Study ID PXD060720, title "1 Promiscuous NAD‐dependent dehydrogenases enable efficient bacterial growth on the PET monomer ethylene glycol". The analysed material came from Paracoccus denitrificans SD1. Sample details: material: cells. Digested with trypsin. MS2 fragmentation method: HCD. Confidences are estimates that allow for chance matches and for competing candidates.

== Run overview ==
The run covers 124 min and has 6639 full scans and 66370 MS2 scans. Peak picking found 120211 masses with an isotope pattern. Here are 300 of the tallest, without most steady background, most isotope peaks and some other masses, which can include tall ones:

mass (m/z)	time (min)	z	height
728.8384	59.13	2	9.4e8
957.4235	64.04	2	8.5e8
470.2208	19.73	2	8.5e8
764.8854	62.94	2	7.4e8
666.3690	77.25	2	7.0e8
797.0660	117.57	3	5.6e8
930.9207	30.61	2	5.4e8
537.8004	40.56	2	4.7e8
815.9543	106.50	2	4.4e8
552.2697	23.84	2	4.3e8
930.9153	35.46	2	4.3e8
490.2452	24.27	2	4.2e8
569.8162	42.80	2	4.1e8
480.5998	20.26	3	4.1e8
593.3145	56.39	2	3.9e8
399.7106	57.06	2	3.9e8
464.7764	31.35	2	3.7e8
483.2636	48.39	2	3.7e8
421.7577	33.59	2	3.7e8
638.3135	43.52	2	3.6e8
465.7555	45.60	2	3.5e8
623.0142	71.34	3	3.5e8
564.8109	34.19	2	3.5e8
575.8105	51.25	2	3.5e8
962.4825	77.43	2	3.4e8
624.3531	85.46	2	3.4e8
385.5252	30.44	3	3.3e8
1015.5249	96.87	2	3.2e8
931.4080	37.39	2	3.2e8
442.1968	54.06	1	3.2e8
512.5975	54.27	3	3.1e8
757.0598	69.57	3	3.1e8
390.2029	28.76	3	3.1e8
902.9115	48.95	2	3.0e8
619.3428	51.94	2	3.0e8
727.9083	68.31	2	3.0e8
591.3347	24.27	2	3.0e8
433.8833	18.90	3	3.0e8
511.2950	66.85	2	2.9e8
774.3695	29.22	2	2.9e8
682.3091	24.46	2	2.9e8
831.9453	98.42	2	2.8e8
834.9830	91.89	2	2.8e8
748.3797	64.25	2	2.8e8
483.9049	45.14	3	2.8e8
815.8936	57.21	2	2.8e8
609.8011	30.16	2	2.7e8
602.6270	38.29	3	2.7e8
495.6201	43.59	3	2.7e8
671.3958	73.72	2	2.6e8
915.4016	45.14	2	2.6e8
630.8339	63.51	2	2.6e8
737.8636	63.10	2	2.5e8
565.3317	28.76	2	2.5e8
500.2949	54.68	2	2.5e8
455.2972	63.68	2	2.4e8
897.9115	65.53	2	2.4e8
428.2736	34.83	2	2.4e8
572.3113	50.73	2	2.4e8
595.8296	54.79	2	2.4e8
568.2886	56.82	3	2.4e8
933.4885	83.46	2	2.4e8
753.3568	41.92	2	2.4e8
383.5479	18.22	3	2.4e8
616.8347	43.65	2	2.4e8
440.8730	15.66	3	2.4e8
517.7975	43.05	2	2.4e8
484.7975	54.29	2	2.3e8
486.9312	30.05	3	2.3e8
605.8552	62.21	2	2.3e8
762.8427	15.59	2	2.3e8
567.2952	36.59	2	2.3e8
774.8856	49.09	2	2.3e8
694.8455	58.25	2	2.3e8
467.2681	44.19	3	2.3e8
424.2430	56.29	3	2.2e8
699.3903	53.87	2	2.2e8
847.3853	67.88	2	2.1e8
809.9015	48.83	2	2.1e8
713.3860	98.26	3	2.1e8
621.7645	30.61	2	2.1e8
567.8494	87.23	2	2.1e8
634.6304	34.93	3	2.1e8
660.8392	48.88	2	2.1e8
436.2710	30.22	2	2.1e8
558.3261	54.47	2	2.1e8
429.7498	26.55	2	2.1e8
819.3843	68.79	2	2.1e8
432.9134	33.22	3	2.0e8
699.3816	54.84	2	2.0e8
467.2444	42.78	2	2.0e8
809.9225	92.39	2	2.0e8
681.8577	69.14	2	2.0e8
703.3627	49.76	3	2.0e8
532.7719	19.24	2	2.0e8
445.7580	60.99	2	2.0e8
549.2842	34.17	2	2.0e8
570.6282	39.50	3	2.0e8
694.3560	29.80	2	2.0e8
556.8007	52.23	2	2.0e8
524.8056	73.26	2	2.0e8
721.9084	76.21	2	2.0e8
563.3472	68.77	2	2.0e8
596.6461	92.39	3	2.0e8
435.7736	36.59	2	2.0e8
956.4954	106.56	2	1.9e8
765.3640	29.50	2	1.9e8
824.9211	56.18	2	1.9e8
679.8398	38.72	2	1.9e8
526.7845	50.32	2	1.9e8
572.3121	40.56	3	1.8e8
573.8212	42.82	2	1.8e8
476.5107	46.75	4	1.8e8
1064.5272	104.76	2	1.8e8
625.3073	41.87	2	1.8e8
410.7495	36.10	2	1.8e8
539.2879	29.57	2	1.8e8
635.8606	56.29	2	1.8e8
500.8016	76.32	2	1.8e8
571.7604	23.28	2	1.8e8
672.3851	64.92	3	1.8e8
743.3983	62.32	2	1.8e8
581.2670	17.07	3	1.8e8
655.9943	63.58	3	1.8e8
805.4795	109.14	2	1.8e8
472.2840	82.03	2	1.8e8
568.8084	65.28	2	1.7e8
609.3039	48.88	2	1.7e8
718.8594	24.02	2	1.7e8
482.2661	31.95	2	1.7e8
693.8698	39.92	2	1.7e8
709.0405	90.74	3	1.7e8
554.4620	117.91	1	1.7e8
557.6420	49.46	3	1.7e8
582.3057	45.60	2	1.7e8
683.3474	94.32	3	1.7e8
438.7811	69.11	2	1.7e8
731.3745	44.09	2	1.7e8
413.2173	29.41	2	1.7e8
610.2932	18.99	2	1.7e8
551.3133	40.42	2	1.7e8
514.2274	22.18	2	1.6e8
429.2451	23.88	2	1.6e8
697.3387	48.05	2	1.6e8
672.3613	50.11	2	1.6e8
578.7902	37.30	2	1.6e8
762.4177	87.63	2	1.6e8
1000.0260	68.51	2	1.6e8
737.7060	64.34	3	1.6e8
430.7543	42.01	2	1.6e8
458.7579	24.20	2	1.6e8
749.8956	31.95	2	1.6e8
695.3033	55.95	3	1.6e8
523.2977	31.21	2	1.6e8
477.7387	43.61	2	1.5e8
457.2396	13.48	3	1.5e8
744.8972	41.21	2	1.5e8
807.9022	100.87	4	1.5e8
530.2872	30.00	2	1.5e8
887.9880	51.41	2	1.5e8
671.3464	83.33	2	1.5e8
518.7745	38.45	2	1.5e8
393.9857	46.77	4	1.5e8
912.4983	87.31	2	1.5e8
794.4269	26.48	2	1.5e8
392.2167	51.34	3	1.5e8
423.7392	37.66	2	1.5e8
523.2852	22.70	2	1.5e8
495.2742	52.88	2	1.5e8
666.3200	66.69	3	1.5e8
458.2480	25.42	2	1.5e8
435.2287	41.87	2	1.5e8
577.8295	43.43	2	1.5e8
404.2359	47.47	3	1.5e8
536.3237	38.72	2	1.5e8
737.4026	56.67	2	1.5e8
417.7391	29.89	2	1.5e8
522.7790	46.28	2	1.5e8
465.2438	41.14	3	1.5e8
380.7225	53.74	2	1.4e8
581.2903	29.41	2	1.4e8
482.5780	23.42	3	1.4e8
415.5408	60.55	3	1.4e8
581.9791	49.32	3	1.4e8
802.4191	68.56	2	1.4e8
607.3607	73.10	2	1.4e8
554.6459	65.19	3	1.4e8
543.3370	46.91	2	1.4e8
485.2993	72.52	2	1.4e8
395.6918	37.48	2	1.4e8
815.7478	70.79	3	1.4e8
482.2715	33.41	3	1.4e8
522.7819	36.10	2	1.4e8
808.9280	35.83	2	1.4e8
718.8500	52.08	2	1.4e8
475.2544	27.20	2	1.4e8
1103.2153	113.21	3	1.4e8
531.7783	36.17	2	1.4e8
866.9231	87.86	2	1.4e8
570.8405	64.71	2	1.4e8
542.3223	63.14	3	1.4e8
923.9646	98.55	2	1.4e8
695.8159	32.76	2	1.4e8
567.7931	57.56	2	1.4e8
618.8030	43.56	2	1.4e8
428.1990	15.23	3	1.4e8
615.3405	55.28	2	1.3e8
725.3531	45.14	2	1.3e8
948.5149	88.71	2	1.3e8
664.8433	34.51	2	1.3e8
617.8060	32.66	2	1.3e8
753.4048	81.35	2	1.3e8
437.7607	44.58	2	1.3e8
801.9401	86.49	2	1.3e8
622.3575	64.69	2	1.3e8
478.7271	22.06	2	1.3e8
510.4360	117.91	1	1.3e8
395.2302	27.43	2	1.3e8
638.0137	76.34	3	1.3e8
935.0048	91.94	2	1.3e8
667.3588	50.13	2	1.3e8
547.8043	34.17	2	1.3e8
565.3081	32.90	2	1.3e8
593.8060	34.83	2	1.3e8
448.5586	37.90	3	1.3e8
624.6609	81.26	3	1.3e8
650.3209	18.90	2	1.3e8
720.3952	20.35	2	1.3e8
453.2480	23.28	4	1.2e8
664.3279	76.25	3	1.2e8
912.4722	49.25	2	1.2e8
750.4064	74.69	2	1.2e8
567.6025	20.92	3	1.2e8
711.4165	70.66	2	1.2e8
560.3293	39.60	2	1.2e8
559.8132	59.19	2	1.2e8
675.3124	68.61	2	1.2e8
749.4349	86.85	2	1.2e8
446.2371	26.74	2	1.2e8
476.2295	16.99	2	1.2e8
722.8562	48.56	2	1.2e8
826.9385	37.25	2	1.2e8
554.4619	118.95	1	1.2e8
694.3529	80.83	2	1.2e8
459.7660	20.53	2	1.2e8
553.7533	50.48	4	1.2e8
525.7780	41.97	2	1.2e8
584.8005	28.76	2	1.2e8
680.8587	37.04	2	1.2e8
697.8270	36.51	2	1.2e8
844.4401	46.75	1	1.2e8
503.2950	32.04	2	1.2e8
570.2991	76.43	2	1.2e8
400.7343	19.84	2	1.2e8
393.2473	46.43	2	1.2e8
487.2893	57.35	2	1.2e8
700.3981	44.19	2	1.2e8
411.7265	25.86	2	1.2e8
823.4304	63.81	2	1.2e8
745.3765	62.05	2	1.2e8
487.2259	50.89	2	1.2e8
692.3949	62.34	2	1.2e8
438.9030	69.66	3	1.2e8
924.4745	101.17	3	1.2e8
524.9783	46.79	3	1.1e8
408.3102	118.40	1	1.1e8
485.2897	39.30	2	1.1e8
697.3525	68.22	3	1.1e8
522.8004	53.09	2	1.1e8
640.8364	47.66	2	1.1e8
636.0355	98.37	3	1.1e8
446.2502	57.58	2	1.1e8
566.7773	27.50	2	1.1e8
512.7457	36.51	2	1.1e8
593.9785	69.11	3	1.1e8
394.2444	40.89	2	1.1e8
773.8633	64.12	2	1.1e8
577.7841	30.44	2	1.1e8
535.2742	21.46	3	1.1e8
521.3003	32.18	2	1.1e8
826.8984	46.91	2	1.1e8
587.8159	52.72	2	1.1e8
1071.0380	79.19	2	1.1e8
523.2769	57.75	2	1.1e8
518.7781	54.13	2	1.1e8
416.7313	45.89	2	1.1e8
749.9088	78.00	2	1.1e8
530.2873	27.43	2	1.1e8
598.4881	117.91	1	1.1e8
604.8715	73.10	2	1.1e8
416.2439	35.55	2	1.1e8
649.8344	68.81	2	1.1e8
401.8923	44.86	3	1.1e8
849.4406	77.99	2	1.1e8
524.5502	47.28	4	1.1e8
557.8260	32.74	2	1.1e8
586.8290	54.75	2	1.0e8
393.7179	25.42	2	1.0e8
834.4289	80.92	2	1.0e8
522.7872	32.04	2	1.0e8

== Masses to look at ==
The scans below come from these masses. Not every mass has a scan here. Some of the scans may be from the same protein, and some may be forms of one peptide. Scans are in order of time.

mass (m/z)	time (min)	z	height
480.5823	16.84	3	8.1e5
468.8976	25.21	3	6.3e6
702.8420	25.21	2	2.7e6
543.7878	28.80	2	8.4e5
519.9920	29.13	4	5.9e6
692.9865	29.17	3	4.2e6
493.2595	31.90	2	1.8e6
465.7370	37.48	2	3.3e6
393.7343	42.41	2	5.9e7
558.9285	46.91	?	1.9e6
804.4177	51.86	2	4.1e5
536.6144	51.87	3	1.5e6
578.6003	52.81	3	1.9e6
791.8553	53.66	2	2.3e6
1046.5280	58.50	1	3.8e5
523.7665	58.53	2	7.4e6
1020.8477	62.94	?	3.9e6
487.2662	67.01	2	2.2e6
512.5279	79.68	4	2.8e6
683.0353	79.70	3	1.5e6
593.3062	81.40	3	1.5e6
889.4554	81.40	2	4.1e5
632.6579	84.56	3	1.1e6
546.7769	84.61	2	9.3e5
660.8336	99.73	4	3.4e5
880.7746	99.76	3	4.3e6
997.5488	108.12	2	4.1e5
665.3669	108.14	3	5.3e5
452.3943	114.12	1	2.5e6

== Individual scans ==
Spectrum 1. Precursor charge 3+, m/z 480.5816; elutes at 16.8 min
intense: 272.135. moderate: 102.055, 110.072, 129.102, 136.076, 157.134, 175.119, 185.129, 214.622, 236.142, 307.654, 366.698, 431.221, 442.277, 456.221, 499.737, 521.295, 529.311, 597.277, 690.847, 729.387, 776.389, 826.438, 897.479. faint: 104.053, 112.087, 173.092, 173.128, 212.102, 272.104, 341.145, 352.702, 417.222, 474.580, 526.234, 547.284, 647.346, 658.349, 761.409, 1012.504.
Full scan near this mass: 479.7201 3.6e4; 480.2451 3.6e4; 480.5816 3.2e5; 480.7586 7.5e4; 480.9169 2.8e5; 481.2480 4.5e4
Labelled peaks:
m/z 175.12: y1 +R
m/z 442.28: y4 +PLG
m/z 529.31: y5 +S
m/z 658.35: y6 +E
m/z 729.39: y7 +A
m/z 826.44: y8 +P
m/z 897.48: y9 +A
m/z 1012.50: y10 +D
m/z 214.62: b3(2+) +RRD
m/z 272.14: b4(2+) +D
m/z 307.65: b5(2+) +A
m/z 456.22: b8(2+) +PAE
m/z 499.74: b9(2+) +S
m/z 526.23: b4-NH3
m/z 597.28: b5-NH3
m/z 474.58: parent-H2O(3+)
m/z 102.06: imm(E)
m/z 112.09: imm(R-NH3)
Matches:
1. RRDDAPAESPLGR	0.99

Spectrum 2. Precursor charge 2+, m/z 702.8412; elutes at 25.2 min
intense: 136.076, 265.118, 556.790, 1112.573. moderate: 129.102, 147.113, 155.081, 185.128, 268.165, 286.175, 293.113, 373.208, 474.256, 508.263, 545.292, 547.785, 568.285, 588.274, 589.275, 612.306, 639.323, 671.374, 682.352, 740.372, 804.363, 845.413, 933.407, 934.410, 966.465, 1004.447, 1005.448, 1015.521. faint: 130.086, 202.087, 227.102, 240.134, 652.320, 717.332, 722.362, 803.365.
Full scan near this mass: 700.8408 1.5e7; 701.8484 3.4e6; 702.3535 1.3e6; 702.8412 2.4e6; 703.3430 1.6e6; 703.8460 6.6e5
Labelled peaks:
m/z 147.11: y1 +K
m/z 373.21: y3 +PE
m/z 474.26: y4 +T
m/z 545.29: y5 +A
m/z 682.35: y6 +H
m/z 845.41: y7 +Y
m/z 1015.52: y9 +GL
m/z 508.26: y9(2+)
m/z 1112.57: y10 +P
m/z 556.79: y10(2+)
m/z 293.11: b2 +YE
m/z 129.10: y1-H2O
m/z 130.09: y1-NH3
m/z 547.79: y10-H2O(2+)
m/z 612.31: y11-H2O(2+)
m/z 265.12: a2
m/z 155.08: PG internal
m/z 227.10: EP internal
m/z 268.17: PGL internal
m/z 568.29: PGLYH internal
m/z 639.32: PGLYHA internal
m/z 136.08: imm(Y)
Matches:
1. YEPGLYHATPEK	0.99

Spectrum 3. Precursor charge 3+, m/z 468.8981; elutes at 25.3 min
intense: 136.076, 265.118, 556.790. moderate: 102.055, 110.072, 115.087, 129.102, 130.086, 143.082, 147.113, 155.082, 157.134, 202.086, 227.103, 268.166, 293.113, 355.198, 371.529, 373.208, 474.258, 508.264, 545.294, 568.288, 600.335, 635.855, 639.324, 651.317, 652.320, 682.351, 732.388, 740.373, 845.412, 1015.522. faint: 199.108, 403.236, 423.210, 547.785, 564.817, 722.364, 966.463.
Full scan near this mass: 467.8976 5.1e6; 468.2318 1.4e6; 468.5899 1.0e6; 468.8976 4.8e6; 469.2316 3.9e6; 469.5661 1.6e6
The same neutral mass as scan 2, at another charge and at about the same time. The peaks in common include scan 2's y3, y4, y5, y6, y7, y9, y9(2+) and y10(2+).
Labelled peaks:
m/z 147.11: y1 +K
m/z 373.21: y3 +PE
m/z 474.26: y4 +T
m/z 545.29: y5 +A
m/z 682.35: y6 +H
m/z 845.41: y7 +Y
m/z 423.21: y7(2+)
m/z 1015.52: y9 +GL
m/z 508.26: y9(2+)
m/z 556.79: y10(2+) +P
m/z 371.53: y10(3+)
m/z 293.11: b2 +YE
m/z 129.10: y1-H2O
m/z 130.09: y1-NH3
m/z 355.20: y3-H2O
m/z 547.79: y10-H2O(2+)
m/z 265.12: a2
m/z 155.08: PG internal
m/z 199.11: TP internal
m/z 227.10: EP internal
m/z 268.17: PGL internal
m/z 568.29: PGLYH internal
m/z 639.32: PGLYHA internal
m/z 102.06: imm(E)
m/z 110.07: imm(H)
m/z 136.08: imm(Y)
Matches:
1. YEPGLYHATPEK	0.99

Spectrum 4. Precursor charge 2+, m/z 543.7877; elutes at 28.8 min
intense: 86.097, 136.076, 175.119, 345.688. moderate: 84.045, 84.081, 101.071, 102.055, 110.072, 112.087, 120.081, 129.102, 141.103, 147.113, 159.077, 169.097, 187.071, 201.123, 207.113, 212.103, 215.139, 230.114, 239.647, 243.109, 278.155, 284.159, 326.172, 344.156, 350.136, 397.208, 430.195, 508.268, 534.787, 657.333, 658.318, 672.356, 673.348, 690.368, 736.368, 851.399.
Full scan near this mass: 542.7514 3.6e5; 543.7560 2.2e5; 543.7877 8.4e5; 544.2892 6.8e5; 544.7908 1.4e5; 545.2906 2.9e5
Labelled peaks:
m/z 175.12: y1 +R
m/z 690.37: y5
m/z 345.69: y5(2+)
m/z 508.27: y8(2+) +PLD
m/z 169.10: b2 +AP
m/z 397.21: b4 +LD
m/z 672.36: y5-H2O
m/z 673.35: y5-NH3
m/z 141.10: a2
m/z 534.79: parent-H2O(2+)
m/z 326.17: PLD internal
m/z 86.10: imm(L/I)
m/z 112.09: imm(R-NH3)
m/z 120.08: imm(F)
Matches:
1. APLDPDFRR	0.98

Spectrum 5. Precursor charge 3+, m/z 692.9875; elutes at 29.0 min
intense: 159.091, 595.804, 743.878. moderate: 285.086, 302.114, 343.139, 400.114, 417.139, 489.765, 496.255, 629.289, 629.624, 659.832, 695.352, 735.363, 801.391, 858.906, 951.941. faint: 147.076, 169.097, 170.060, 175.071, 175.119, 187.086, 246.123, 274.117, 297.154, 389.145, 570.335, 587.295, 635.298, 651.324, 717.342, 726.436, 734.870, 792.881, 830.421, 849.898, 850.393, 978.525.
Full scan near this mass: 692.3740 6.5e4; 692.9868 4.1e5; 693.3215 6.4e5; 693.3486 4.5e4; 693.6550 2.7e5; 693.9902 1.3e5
Labelled peaks:
m/z 175.12: y1 +R
m/z 570.34: y5
m/z 726.44: y6 +R
m/z 978.53: y8 +HD
m/z 489.77: y8(2+)
m/z 595.80: y10(2+) +PD
m/z 659.83: y11(2+) +Q
m/z 695.35: y12(2+) +A
m/z 743.88: y13(2+) +P
m/z 801.39: y14(2+) +D
m/z 858.91: y15(2+) +D
m/z 951.94: y16(2+) +W
m/z 175.07: b2 +SS
m/z 587.30: y10-NH3(2+)
m/z 651.32: y11-NH3(2+)
m/z 734.87: y13-H2O(2+)
m/z 735.36: y13-NH3(2+)
m/z 792.88: y14-NH3(2+)
m/z 849.90: y15-H2O(2+)
m/z 343.14: b3-H2O
m/z 147.08: a2
m/z 169.10: PA internal
m/z 246.12: SW-CO internal
m/z 274.12: SW internal
m/z 297.15: PAQ internal
m/z 302.11: WD internal
m/z 389.15: SWD internal
m/z 417.14: WDD internal
m/z 159.09: imm(W)
m/z 850.39: y15-H2O(2+)+i
Matches:
1. SSWDDPAQPDHDRPLNAR	0.99

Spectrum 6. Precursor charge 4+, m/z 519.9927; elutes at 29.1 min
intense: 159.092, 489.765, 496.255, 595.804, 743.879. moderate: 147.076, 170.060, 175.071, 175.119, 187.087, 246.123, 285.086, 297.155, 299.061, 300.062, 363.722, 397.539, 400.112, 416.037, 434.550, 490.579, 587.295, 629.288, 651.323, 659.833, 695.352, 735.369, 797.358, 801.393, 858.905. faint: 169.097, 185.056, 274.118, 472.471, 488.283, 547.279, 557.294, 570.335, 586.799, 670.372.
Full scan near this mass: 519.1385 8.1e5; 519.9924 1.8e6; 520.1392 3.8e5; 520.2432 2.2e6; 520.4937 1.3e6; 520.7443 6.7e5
Same neutral mass as scan 5, at another charge and at about the same time. Shared peaks include that scan's y5, y8(2+), y10(2+), y11(2+), y12(2+), y13(2+), y14(2+) and y15(2+).
Labelled peaks:
m/z 175.12: y1 +R
m/z 570.34: y5
m/z 363.72: y6(2+) +R
m/z 489.77: y8(2+) +HD
m/z 547.28: y9(2+) +D
m/z 595.80: y10(2+) +P
m/z 397.54: y10(3+)
m/z 659.83: y11(2+) +Q
m/z 695.35: y12(2+) +A
m/z 743.88: y13(2+) +P
m/z 496.26: y13(3+)
m/z 801.39: y14(2+) +D
m/z 858.91: y15(2+) +D
m/z 175.07: b2 +SS
m/z 586.80: y10-H2O(2+)
m/z 587.30: y10-NH3(2+)
m/z 651.32: y11-NH3(2+)
m/z 735.37: y13-NH3(2+)
m/z 147.08: a2
m/z 169.10: PA internal
m/z 246.12: SW-CO internal
m/z 274.12: SW internal
m/z 297.16: PAQ internal
m/z 159.09: imm(W)
Matches:
1. SSWDDPAQPDHDRPLNAR	0.99

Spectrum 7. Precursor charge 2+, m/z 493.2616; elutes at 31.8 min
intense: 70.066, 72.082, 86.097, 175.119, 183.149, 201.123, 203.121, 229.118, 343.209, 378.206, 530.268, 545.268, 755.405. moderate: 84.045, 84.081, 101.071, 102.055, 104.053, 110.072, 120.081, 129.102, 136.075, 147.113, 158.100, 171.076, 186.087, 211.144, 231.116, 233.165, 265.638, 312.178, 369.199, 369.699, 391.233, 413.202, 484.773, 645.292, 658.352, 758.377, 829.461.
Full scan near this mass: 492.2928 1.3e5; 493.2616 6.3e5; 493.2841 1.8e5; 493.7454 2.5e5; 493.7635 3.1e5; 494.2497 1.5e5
Labelled peaks:
m/z 175.12: y1 +R
m/z 343.21: y3 +PA
m/z 545.27: y5 +SD
m/z 658.35: y6 +L
m/z 755.41: y7 +P
m/z 378.21: y7(2+)
m/z 231.12: b2 +MV
m/z 369.20: y7-H2O(2+)
m/z 203.12: a2
m/z 183.15: PL-CO internal
m/z 201.12: LS internal
m/z 211.14: PL internal
m/z 413.20: PLSD internal
m/z 70.07: imm(P)
m/z 72.08: imm(V)
m/z 86.10: imm(L/I)
m/z 104.05: imm(M)
Matches:
1. MVPLSDPAR	0.99

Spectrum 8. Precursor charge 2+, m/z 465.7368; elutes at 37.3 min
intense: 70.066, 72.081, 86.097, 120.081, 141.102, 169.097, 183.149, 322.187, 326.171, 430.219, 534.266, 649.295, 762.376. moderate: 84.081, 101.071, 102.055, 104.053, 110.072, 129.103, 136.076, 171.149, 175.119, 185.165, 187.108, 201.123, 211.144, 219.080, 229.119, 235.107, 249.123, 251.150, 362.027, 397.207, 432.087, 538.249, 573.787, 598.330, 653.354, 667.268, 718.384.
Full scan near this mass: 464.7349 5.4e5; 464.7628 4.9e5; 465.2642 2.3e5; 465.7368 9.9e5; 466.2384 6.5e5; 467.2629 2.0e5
Compared with scan 4, this peptide measures about 156.10 Da lighter. The peaks in common include that scan's b2, b4 and y1. Moved by the same mass, divided by the ion's charge: scan 4's y5 to 534.27 (y4 here), y8(2+) to 430.22 (y7(2+) here).
Labelled peaks:
m/z 175.12: y1 +R
m/z 322.19: y2 +F
m/z 534.27: y4 +PD
m/z 649.30: y5 +D
m/z 762.38: y6 +L
m/z 430.22: y7(2+) +P
m/z 169.10: b2 +AP
m/z 397.21: b4 +LD
m/z 141.10: a2
m/z 183.15: PL-CO internal
m/z 201.12: LD-CO internal
m/z 211.14: PL internal
m/z 229.12: LD internal
m/z 326.17: PLD internal
m/z 538.25: PLDPD internal
m/z 70.07: imm(P)
m/z 86.10: imm(L/I)
m/z 120.08: imm(F)
Matches:
1. APLDPDFR	0.99

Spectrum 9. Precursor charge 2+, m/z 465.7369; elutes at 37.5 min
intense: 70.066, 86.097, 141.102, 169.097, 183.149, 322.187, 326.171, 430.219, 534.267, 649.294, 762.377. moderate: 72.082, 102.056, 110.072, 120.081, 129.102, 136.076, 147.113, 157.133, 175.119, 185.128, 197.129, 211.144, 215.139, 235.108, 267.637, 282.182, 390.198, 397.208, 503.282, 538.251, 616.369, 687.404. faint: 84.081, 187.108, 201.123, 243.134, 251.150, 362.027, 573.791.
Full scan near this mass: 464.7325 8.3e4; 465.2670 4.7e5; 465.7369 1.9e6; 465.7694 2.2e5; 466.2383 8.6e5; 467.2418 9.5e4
The same precursor as scan 8 and at about the same time. The peaks in common include scan 8's b2, b4, y1, y2, y4, y5, y6 and y7(2+).
Labelled peaks:
m/z 175.12: y1 +R
m/z 322.19: y2 +F
m/z 534.27: y4 +PD
m/z 267.64: y4(2+)
m/z 649.29: y5 +D
m/z 762.38: y6 +L
m/z 430.22: y7(2+) +P
m/z 169.10: b2 +AP
m/z 282.18: b3 +L
m/z 397.21: b4 +D
m/z 141.10: a2
m/z 183.15: PL-CO internal
m/z 211.14: PL internal
m/z 326.17: PLD internal
m/z 538.25: PLDPD internal
m/z 70.07: imm(P)
m/z 86.10: imm(L/I)
m/z 120.08: imm(F)
Matches:
1. APLDPDFR	0.99

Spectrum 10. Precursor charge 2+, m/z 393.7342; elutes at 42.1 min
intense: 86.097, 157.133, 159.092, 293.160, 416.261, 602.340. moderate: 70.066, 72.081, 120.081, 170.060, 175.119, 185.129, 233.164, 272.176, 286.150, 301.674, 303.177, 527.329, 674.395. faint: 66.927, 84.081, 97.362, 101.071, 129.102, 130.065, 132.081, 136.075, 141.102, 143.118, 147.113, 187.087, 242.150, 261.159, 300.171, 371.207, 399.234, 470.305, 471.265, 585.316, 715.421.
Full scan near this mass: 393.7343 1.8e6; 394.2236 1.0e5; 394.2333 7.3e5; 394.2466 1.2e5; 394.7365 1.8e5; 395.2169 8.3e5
Labelled peaks:
m/z 175.12: y1 +R
m/z 602.34: y5
m/z 301.67: y5(2+)
m/z 715.42: y6 +L
m/z 185.13: b2 +AL
m/z 242.15: b3 +G
m/z 585.32: y5-NH3
m/z 293.16: y5-NH3(2+)
m/z 157.13: a2
m/z 272.18: WL-CO internal
m/z 300.17: WL internal
m/z 371.21: AWL internal
m/z 86.10: imm(L/I)
m/z 159.09: imm(W)
Matches:
1. ALGAWLR	0.25

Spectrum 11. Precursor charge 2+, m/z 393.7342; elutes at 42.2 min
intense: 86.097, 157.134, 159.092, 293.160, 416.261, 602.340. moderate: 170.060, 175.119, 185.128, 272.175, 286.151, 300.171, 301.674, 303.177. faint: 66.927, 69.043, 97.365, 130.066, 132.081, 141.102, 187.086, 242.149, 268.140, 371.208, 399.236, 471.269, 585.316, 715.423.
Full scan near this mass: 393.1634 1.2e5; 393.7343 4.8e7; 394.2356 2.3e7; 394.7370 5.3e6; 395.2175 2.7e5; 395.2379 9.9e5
Labelled peaks:
m/z 175.12: y1 +R
m/z 602.34: y5
m/z 301.67: y5(2+)
m/z 715.42: y6 +L
m/z 185.13: b2 +AL
m/z 242.15: b3 +G
m/z 585.32: y5-NH3
m/z 293.16: y5-NH3(2+)
m/z 157.13: a2
m/z 272.18: WL-CO internal
m/z 300.17: WL internal
m/z 371.21: AWL internal
m/z 86.10: imm(L/I)
m/z 159.09: imm(W)
Matches:
1. ALGAWLR	0.55

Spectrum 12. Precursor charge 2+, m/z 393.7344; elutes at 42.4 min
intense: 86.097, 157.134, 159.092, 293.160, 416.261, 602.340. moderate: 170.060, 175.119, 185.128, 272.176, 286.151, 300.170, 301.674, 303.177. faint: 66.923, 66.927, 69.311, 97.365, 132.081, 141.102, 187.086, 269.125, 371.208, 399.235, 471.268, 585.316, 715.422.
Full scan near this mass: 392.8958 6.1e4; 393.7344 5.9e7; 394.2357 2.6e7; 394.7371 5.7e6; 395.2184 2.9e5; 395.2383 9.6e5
Labelled peaks: no ion series assigned
Matches: no confident match

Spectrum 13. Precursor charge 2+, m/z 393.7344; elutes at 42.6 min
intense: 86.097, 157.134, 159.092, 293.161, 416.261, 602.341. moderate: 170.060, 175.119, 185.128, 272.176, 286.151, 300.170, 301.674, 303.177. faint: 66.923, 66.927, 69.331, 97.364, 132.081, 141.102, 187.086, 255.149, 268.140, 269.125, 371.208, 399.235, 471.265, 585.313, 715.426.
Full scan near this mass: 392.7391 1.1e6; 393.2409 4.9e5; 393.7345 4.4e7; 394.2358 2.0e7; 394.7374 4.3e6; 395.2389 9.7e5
Labelled peaks: no ion series assigned
Matches: no reliable match

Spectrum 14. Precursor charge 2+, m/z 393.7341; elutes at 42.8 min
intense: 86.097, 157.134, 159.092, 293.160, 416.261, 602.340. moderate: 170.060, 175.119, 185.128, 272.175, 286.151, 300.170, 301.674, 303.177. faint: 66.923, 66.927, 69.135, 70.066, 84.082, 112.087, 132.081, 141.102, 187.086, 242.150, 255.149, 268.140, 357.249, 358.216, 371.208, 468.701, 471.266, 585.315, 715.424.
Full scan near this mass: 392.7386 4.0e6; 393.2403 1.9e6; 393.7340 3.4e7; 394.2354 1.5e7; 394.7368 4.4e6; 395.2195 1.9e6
Labelled peaks:
m/z 175.12: y1 +R
m/z 602.34: y5
m/z 301.67: y5(2+)
m/z 715.42: y6 +L
m/z 358.22: y6(2+)
m/z 185.13: b2 +AL
m/z 242.15: b3 +G
m/z 585.32: y5-NH3
m/z 293.16: y5-NH3(2+)
m/z 157.13: a2
m/z 272.18: WL-CO internal
m/z 300.17: WL internal
m/z 371.21: AWL internal
m/z 86.10: imm(L/I)
m/z 112.09: imm(R-NH3)
m/z 159.09: imm(W)
Matches:
1. ALGAWLR	0.40

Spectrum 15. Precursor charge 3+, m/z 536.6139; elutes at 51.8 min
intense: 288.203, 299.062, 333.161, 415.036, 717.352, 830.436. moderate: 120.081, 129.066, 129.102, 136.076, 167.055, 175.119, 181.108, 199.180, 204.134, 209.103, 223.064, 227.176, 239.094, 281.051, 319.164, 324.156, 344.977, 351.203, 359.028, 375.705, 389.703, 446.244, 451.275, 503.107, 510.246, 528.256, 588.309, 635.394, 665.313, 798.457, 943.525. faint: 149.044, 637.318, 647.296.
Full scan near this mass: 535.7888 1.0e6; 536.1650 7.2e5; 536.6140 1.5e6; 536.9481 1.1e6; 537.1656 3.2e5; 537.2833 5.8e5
Labelled peaks:
m/z 175.12: y1 +R
m/z 288.20: y2 +L
m/z 588.31: y6
m/z 717.35: y7 +E
m/z 830.44: y8 +L
m/z 943.53: y9 +L
m/z 209.10: b2 +HA
m/z 528.26: b5 +FAT
m/z 665.31: b6 +H
m/z 333.16: b6(2+)
m/z 389.70: b7(2+) +L
m/z 446.24: b8(2+) +L
m/z 510.25: b5-H2O
m/z 324.16: b6-H2O(2+)
m/z 181.11: a2
m/z 637.32: a6
m/z 129.07: GA internal
m/z 199.18: LL-CO internal
m/z 227.18: LL internal
m/z 120.08: imm(F)
Matches:
1. HAFATHLLEGGADLR	0.99

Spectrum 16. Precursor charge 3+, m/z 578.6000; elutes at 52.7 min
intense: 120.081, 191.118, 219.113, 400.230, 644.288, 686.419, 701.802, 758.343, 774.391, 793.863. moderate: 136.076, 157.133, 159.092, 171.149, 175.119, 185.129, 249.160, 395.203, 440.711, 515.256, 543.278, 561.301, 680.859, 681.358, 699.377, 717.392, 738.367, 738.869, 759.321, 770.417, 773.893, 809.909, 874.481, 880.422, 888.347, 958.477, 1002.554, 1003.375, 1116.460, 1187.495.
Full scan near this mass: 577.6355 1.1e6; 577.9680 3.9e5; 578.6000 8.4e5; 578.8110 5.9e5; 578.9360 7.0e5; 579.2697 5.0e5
Labelled peaks:
m/z 175.12: y1 +R
m/z 400.23: y4 +PAG
m/z 515.26: y5 +D
m/z 759.32: y7 +ED
m/z 644.29: y11(2+)
m/z 701.80: y12(2+) +D
m/z 758.34: y13(2+) +L
m/z 793.86: y14(2+) +A
m/z 219.11: b2 +FA
m/z 191.12: a2
m/z 157.13: AL-CO internal
m/z 185.13: AL internal
m/z 120.08: imm(F)
m/z 159.09: imm(W)
Matches:
1. FALDEGWREDDPAGR	0.99

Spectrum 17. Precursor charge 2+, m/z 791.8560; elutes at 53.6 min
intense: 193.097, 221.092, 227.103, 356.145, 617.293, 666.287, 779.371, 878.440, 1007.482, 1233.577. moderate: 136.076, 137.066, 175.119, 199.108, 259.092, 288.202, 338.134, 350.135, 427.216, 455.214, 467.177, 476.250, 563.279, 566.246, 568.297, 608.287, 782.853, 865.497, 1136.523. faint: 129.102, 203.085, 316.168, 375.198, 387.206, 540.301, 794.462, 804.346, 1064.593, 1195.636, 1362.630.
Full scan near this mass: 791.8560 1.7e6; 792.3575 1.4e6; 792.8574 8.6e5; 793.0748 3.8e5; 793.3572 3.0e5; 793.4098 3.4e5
Labelled peaks:
m/z 175.12: y1 +R
m/z 375.20: y3 +AE
m/z 476.25: y4 +T
m/z 563.28: y5 +S
m/z 666.29: y6 +C
m/z 779.37: y7 +L
m/z 878.44: y8 +V
m/z 1007.48: y9 +E
m/z 1136.52: y10 +E
m/z 1233.58: y11 +P
m/z 617.29: y11(2+)
m/z 1362.63: y12 +E
m/z 221.09: b2 +GY
m/z 350.14: b3 +E
m/z 804.35: b7
m/z 608.29: y11-H2O(2+)
m/z 193.10: a2
m/z 782.85: parent-H2O(2+)
m/z 199.11: EP-CO internal
m/z 227.10: EP internal
m/z 259.09: EE internal
m/z 338.13: EPE-H2O internal
m/z 356.15: EPE internal
m/z 455.21: PEEV internal
m/z 568.30: PEEVL internal
m/z 136.08: imm(Y)
Matches:
1. GYEPEEVLCSTAER	0.90
Likely co-fragmented peptide: MAIAMAQAGGIGVVHR/2 at m/z 791.42, with b2 203.09, b3 316.17, b4 387.21, y8 794.46, y9 865.50, y11 1064.59, y12 1195.64

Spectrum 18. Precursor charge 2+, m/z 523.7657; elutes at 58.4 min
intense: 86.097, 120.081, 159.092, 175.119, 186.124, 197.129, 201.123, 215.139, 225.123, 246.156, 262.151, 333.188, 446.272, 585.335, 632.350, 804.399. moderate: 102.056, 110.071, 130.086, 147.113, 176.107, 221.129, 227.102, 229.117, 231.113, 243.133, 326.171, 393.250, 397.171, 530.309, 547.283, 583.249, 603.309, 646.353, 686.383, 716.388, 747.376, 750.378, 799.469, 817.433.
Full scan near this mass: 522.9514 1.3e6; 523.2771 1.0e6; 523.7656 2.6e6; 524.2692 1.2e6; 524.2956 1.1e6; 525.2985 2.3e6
Labelled peaks:
m/z 175.12: y1 +R
m/z 262.15: y2 +S
m/z 333.19: y3 +A
m/z 446.27: y4 +L
m/z 632.35: y5 +W
m/z 747.38: y6 +D
m/z 804.40: y7 +G
m/z 243.13: b2 +EL
m/z 225.12: b2-H2O
m/z 397.17: b4-H2O
m/z 583.25: b5-H2O
m/z 102.06: a1
m/z 215.14: a2
m/z 86.10: imm(L/I)
m/z 159.09: imm(W)
Matches:
1. ELGDWLASR	0.99
Likely co-fragmented peptide: DLTWHFVK/2 at m/z 523.28, with y1 147.11, b2 229.12, y3 393.25, y4 530.31, y5 716.39, y6 817.43

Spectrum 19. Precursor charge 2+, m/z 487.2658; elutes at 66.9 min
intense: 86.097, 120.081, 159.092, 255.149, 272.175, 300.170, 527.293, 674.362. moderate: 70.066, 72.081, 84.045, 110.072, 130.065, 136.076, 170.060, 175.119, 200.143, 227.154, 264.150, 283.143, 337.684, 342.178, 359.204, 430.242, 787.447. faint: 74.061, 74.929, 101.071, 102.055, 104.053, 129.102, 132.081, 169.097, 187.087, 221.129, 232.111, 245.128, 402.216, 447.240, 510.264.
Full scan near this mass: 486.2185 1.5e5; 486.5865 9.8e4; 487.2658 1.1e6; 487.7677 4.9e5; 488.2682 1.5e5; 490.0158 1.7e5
Labelled peaks:
m/z 175.12: y1 +R
m/z 359.20: y3 +PS
m/z 430.24: y4 +A
m/z 527.29: y5 +P
m/z 264.15: y5(2+)
m/z 674.36: y6 +F
m/z 337.68: y6(2+)
m/z 787.45: y7 +L
m/z 300.17: b2 +WL
m/z 447.24: b3 +F
m/z 342.18: y3-NH3
m/z 510.26: y5-NH3
m/z 272.18: a2
m/z 169.10: PA internal
m/z 245.13: FP internal
m/z 70.07: imm(P)
m/z 86.10: imm(L/I)
m/z 120.08: imm(F)
m/z 159.09: imm(W)
Matches:
1. WLFPAPSR	0.99

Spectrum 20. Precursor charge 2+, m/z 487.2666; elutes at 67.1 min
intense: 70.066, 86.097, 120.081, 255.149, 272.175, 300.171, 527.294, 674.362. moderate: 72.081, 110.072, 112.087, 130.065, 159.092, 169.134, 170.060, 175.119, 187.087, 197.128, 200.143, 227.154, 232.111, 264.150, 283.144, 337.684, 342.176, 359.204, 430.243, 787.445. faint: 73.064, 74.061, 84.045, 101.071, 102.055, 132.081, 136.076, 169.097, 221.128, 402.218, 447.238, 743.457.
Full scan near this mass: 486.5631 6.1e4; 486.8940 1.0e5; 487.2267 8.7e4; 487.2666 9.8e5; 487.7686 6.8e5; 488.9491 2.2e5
The same precursor as scan 19 and at about the same time. Recurring here: scan 19's y1, y3, y4, y5, y5(2+), y6, y6(2+) and y7.
Labelled peaks:
m/z 175.12: y1 +R
m/z 359.20: y3 +PS
m/z 430.24: y4 +A
m/z 527.29: y5 +P
m/z 264.15: y5(2+)
m/z 674.36: y6 +F
m/z 337.68: y6(2+)
m/z 787.45: y7 +L
m/z 300.17: b2 +WL
m/z 447.24: b3 +F
m/z 342.18: y3-NH3
m/z 272.18: a2
m/z 169.10: PA internal
m/z 70.07: imm(P)
m/z 86.10: imm(L/I)
m/z 112.09: imm(R-NH3)
m/z 120.08: imm(F)
m/z 159.09: imm(W)
Matches:
1. WLFPAPSR	0.99

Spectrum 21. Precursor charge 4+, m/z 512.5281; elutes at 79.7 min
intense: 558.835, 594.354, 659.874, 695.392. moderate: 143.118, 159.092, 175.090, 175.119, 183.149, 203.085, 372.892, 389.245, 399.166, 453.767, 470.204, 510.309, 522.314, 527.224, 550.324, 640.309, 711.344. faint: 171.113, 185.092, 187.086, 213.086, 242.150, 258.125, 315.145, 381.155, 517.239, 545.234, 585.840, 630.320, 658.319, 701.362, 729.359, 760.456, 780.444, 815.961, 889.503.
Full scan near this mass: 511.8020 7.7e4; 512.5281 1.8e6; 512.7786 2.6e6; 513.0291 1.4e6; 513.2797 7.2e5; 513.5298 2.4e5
Labelled peaks:
m/z 175.12: y1 +R
m/z 522.31: y4 +PHI
m/z 389.25: y6(2+) +VR
m/z 453.77: y7(2+) +E
m/z 510.31: y8(2+) +L
m/z 558.84: y9(2+) +P
m/z 372.89: y9(3+)
m/z 594.35: y10(2+) +A
m/z 659.87: y11(2+) +M
m/z 695.39: y12(2+) +A
m/z 780.44: y14(2+) +GI
m/z 815.96: y15(2+) +A
m/z 545.23: b5
m/z 658.32: b6 +I
m/z 729.36: b7 +A
m/z 760.46: y6-NH3
m/z 889.50: y7-NH3
m/z 550.32: y9-NH3(2+)
m/z 585.84: y10-NH3(2+)
m/z 213.09: b2-H2O
m/z 399.17: b3-H2O
m/z 470.20: b4-H2O
m/z 527.22: b5-H2O
m/z 640.31: b6-H2O
m/z 711.34: b7-H2O
m/z 517.24: a5
m/z 630.32: a6
m/z 701.36: a7
m/z 143.12: GI-CO internal
m/z 171.11: GI internal
m/z 175.09: AM-CO internal
m/z 203.09: AM internal
m/z 242.15: AGI internal
m/z 258.13: WA internal
m/z 315.15: WAG internal
m/z 159.09: imm(W)
Matches:
1. ETWAGIAMAPLEVRPHIR	0.99

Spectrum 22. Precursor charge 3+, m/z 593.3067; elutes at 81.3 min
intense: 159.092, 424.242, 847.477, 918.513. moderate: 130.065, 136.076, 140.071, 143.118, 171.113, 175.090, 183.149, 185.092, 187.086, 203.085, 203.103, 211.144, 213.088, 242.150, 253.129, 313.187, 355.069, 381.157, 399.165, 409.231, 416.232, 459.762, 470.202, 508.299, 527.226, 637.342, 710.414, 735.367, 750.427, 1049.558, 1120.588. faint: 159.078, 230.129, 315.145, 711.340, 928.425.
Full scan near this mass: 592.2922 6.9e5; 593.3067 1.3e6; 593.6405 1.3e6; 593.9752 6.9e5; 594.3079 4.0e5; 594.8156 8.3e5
Compared with scan 21, the neutral mass is about 269.19 Da lighter. Moved by the same mass, divided by the ion's charge: scan 21's y4 to 253.13 (y2 here), y9(2+) to 424.24 (y7(2+) here), y10(2+) to 459.76 (y8(2+) here).
Labelled peaks:
m/z 253.13: y2 +PH
m/z 409.23: y3 +R
m/z 508.30: y4 +V
m/z 637.34: y5 +E
m/z 750.43: y6 +L
m/z 847.48: y7 +P
m/z 424.24: y7(2+)
m/z 918.51: y8 +A
m/z 459.76: y8(2+)
m/z 1049.56: y9 +M
m/z 1120.59: y10 +A
m/z 213.09: b2-H2O
m/z 399.17: b3-H2O
m/z 470.20: b4-H2O
m/z 527.23: b5-H2O
m/z 711.34: b7-H2O
m/z 203.10: a2
m/z 143.12: GI-CO internal
m/z 171.11: GI internal
m/z 175.09: AM-CO internal
m/z 183.15: PL-CO internal
m/z 203.09: AM internal
m/z 211.14: PL internal
m/z 242.15: AGI internal
m/z 313.19: AGIA internal
m/z 315.15: WAG internal
m/z 159.09: imm(W)
Matches:
1. ETWAGIAMAPLEVRPH	0.99

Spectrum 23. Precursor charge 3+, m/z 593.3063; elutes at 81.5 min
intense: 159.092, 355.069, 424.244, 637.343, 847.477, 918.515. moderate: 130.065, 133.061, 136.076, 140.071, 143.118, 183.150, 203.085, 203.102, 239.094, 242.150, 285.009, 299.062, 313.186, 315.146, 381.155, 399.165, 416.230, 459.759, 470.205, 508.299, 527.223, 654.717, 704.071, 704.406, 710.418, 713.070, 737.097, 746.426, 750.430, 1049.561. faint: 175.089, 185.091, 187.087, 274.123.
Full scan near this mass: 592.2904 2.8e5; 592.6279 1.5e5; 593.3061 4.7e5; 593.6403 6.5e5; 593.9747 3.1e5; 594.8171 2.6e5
Same precursor as scan 22 and at about the same time. The peaks in common include that scan's y4, y5, y6, y7, y7(2+), y8, y8(2+) and y9.
Labelled peaks:
m/z 508.30: y4
m/z 637.34: y5 +E
m/z 750.43: y6 +L
m/z 847.48: y7 +P
m/z 424.24: y7(2+)
m/z 918.52: y8 +A
m/z 459.76: y8(2+)
m/z 1049.56: y9 +M
m/z 399.17: b3-H2O
m/z 470.21: b4-H2O
m/z 527.22: b5-H2O
m/z 203.10: a2
m/z 175.09: AM-CO internal
m/z 203.09: AM internal
m/z 242.15: AGI internal
m/z 274.12: AMA internal
m/z 313.19: AGIA internal
m/z 315.15: WAG internal
m/z 159.09: imm(W)
Matches:
1. ETWAGIAMAPLEVRPH	0.90

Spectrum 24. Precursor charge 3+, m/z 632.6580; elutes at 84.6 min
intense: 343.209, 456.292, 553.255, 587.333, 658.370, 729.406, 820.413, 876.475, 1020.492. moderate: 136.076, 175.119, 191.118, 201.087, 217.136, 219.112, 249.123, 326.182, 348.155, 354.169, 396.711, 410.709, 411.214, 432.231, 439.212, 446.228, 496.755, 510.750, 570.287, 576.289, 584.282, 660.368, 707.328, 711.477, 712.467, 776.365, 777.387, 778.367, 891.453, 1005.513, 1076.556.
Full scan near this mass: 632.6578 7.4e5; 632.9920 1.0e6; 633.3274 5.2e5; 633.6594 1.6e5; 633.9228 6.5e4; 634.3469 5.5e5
Labelled peaks:
m/z 175.12: y1 +R
m/z 343.21: y3 +PA
m/z 456.29: y4 +L
m/z 587.33: y5 +M
m/z 658.37: y6 +A
m/z 729.41: y7 +A
m/z 876.48: y8 +F
m/z 1005.51: y9 +E
m/z 1076.56: y10 +A
m/z 439.21: b4
m/z 553.26: b5 +N
m/z 707.33: b7 +PG
m/z 354.17: b7(2+)
m/z 820.41: b8 +I
m/z 410.71: b8(2+)
m/z 891.45: b9 +A
m/z 446.23: b9(2+)
m/z 1020.49: b10 +E
m/z 510.75: b10(2+)
m/z 584.28: b11(2+) +F
m/z 777.39: b15(2+)
m/z 326.18: y3-NH3
m/z 217.14: a2
m/z 411.21: a4
m/z 191.12: FA-CO internal
m/z 201.09: AE internal
m/z 219.11: FA internal
m/z 348.16: AEF internal
Matches:
1. MIGHNPGIAEFAAMLPAR	0.99

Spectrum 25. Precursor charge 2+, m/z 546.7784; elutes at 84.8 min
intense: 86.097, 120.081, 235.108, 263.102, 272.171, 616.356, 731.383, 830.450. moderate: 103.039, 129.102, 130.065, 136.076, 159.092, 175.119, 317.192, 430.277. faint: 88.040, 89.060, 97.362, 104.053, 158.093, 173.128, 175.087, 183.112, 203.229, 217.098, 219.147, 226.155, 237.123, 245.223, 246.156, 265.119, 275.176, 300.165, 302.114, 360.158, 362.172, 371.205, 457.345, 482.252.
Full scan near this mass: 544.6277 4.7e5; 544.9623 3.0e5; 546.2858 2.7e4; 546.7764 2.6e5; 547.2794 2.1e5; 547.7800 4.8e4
Labelled peaks:
m/z 175.12: y1 +R
m/z 246.16: y2 +A
m/z 317.19: y3 +A
m/z 430.28: y4 +L
m/z 616.36: y5 +W
m/z 731.38: y6 +D
m/z 830.45: y7 +V
m/z 263.10: b2 +DF
m/z 362.17: b3 +V
m/z 158.09: y1-NH3
m/z 300.17: y3-NH3
m/z 88.04: a1
m/z 235.11: a2
m/z 302.11: DW internal
m/z 371.21: WLA internal
m/z 86.10: imm(L/I)
m/z 120.08: imm(F)
m/z 159.09: imm(W)
Matches:
1. DFVDWLAAR	0.99

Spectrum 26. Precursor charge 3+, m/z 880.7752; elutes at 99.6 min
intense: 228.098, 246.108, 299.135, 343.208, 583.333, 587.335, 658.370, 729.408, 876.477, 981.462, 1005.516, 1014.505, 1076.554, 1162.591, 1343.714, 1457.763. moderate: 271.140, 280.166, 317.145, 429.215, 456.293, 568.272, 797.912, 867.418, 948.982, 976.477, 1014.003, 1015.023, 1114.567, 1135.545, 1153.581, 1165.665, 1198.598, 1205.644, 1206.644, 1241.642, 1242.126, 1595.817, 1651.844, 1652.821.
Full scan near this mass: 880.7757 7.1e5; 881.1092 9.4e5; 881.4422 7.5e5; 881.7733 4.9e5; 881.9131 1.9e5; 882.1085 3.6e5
Relative to scan 24, the neutral mass is about 744.35 Da heavier. Recurring here: scan 24's y3, y4, y5, y6, y7, y8, y9 and y10.
Labelled peaks:
m/z 343.21: y3 +PAR
m/z 456.29: y4 +L
m/z 587.34: y5 +M
m/z 658.37: y6 +A
m/z 729.41: y7 +A
m/z 876.48: y8 +F
m/z 1005.52: y9 +E
m/z 1076.55: y10 +A
m/z 1343.71: y13 +PGI
m/z 1457.76: y14 +N
m/z 797.91: y15(2+) +H
m/z 1651.84: y16 +G
m/z 1014.00: y19(2+) +MMI
m/z 1162.59: y22(2+) +PTV
m/z 246.11: b3 +SAS
m/z 317.15: b4 +A
m/z 1153.58: y22-H2O(2+)
m/z 228.10: b3-H2O
m/z 299.14: b4-H2O
m/z 429.22: PTVM internal
m/z 1014.51: y19(2+)+i
Matches:
1. SASAPTVMMIGHNPGIAEFAAMLPAR	0.99

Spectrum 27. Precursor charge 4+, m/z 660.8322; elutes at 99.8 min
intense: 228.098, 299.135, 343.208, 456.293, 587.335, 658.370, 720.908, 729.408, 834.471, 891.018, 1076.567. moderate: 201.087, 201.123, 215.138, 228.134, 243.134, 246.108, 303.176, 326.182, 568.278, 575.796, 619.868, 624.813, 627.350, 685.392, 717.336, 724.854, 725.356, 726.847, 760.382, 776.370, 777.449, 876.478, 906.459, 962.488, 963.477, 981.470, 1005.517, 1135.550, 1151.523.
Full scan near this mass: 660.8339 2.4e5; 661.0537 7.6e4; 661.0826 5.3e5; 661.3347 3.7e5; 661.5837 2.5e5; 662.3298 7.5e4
The same neutral mass as scan 26, at another charge and at about the same time. Recurring here: that scan's y3, y4, y5, y6, y7, y8, y9 and y10.
Labelled peaks:
m/z 343.21: y3 +PAR
m/z 456.29: y4 +L
m/z 587.34: y5 +M
m/z 658.37: y6 +A
m/z 729.41: y7 +A
m/z 876.48: y8 +F
m/z 1005.52: y9 +E
m/z 1076.57: y10 +A
m/z 246.11: b3 +SAS
m/z 326.18: y3-NH3
m/z 228.10: b3-H2O
m/z 299.14: b4-H2O
m/z 717.34: b15-H2O(2+)
m/z 201.09: AE internal
m/z 201.12: TV internal
Matches:
1. SASAPTVMMIGHNPGIAEFAAMLPAR	0.90

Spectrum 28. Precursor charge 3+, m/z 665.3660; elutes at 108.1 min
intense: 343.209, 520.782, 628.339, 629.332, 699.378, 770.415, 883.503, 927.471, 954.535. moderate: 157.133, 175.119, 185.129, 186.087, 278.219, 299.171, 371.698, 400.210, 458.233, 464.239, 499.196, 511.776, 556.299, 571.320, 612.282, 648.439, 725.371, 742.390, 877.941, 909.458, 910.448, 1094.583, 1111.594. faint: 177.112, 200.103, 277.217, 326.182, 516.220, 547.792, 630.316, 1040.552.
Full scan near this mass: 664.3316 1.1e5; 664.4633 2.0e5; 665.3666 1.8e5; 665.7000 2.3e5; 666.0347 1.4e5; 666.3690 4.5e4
Labelled peaks:
m/z 175.12: y1 +R
m/z 343.21: y3 +PA
m/z 458.23: y4 +D
m/z 571.32: y5 +I
m/z 628.34: y6 +G
m/z 699.38: y7 +A
m/z 770.42: y8 +A
m/z 883.50: y9 +L
m/z 954.54: y10 +A
m/z 200.10: b2 +QA
m/z 516.22: b5 +MNA
m/z 742.39: b7 +LL
m/z 927.47: b9 +GQ
m/z 1040.55: b10 +L
m/z 1111.59: b11 +A
m/z 326.18: y3-NH3
m/z 499.20: b5-NH3
m/z 612.28: b6-NH3
m/z 725.37: b7-NH3
m/z 909.46: b9-H2O
m/z 910.45: b9-NH3
m/z 157.13: AL-CO internal
m/z 185.13: AL internal
m/z 186.09: NA internal
m/z 299.17: NAL internal
Matches:
1. QAMNALLGQLALAAGIDPAR	0.99

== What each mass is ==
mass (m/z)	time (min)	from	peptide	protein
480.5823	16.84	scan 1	RRDDAPAESPLGR	xerC
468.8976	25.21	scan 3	YEPGLYHATPEK	Putative phosphohistidine phosphatase, SixA (A1B0E8)
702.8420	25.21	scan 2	YEPGLYHATPEK	Putative phosphohistidine phosphatase, SixA (A1B0E8)
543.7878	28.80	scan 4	APLDPDFRR	Putative phosphohistidine phosphatase, SixA (A1B0E8)
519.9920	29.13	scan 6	SSWDDPAQPDHDRPLNAR	Putative phosphohistidine phosphatase, SixA (A1B0E8)
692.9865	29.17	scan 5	SSWDDPAQPDHDRPLNAR	Putative phosphohistidine phosphatase, SixA (A1B0E8)
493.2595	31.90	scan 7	MVPLSDPAR	xerC
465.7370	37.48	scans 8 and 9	APLDPDFR	Putative phosphohistidine phosphatase, SixA (A1B0E8)
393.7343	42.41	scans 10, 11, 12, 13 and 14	ALGAWLR (uncertain)	a variant or close relative of xerC, if the peptide is right
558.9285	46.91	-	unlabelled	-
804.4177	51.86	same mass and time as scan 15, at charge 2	HAFATHLLEGGADLR	xerC
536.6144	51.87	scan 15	HAFATHLLEGGADLR	xerC
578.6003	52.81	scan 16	FALDEGWREDDPAGR	xerC
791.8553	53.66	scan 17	GYEPEEVLCSTAER	Putative phosphohistidine phosphatase, SixA (A1B0E8)
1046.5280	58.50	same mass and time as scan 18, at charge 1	ELGDWLASR	Putative phosphohistidine phosphatase, SixA (A1B0E8)
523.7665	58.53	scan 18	ELGDWLASR	Putative phosphohistidine phosphatase, SixA (A1B0E8)
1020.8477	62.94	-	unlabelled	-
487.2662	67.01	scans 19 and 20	WLFPAPSR	xerC
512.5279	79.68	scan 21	ETWAGIAMAPLEVRPHIR	Putative phosphohistidine phosphatase, SixA (A1B0E8)
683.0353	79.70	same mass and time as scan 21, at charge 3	ETWAGIAMAPLEVRPHIR	Putative phosphohistidine phosphatase, SixA (A1B0E8)
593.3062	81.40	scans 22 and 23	ETWAGIAMAPLEVRPH	Putative phosphohistidine phosphatase, SixA (A1B0E8)
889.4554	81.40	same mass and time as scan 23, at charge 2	ETWAGIAMAPLEVRPH	Putative phosphohistidine phosphatase, SixA (A1B0E8)
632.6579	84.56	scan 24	MIGHNPGIAEFAAMLPAR	Putative phosphohistidine phosphatase, SixA (A1B0E8)
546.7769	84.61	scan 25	DFVDWLAAR	xerC
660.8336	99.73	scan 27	SASAPTVMMIGHNPGIAEFAAMLPAR	Putative phosphohistidine phosphatase, SixA (A1B0E8)
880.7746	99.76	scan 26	SASAPTVMMIGHNPGIAEFAAMLPAR	Putative phosphohistidine phosphatase, SixA (A1B0E8)
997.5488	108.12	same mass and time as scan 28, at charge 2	QAMNALLGQLALAAGIDPAR	xerC
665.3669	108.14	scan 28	QAMNALLGQLALAAGIDPAR	xerC
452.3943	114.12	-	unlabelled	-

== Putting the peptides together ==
- Scans 1, 7, 15, 16, 19, 20, 25 and 28: 7 peptides of Tyrosine recombinase XerC (xerC, A1B1J0). These scans cover residues 39-47, 89-103, 185-193, 202-214, 223-230, 237-256 and 264-278 of its 323 residues. Scans 10, 11 and 14 may belong here too.
- Scans 2, 3, 4, 5, 6, 8, 9, 17, 18, 21, 22, 23, 24, 26 and 27: 10 peptides of Putative phosphohistidine phosphatase, SixA (Pden_0881, A1B0E8). These scans cover residues 17-34, 41-63, 66-95 and 102-136 of its 172 residues.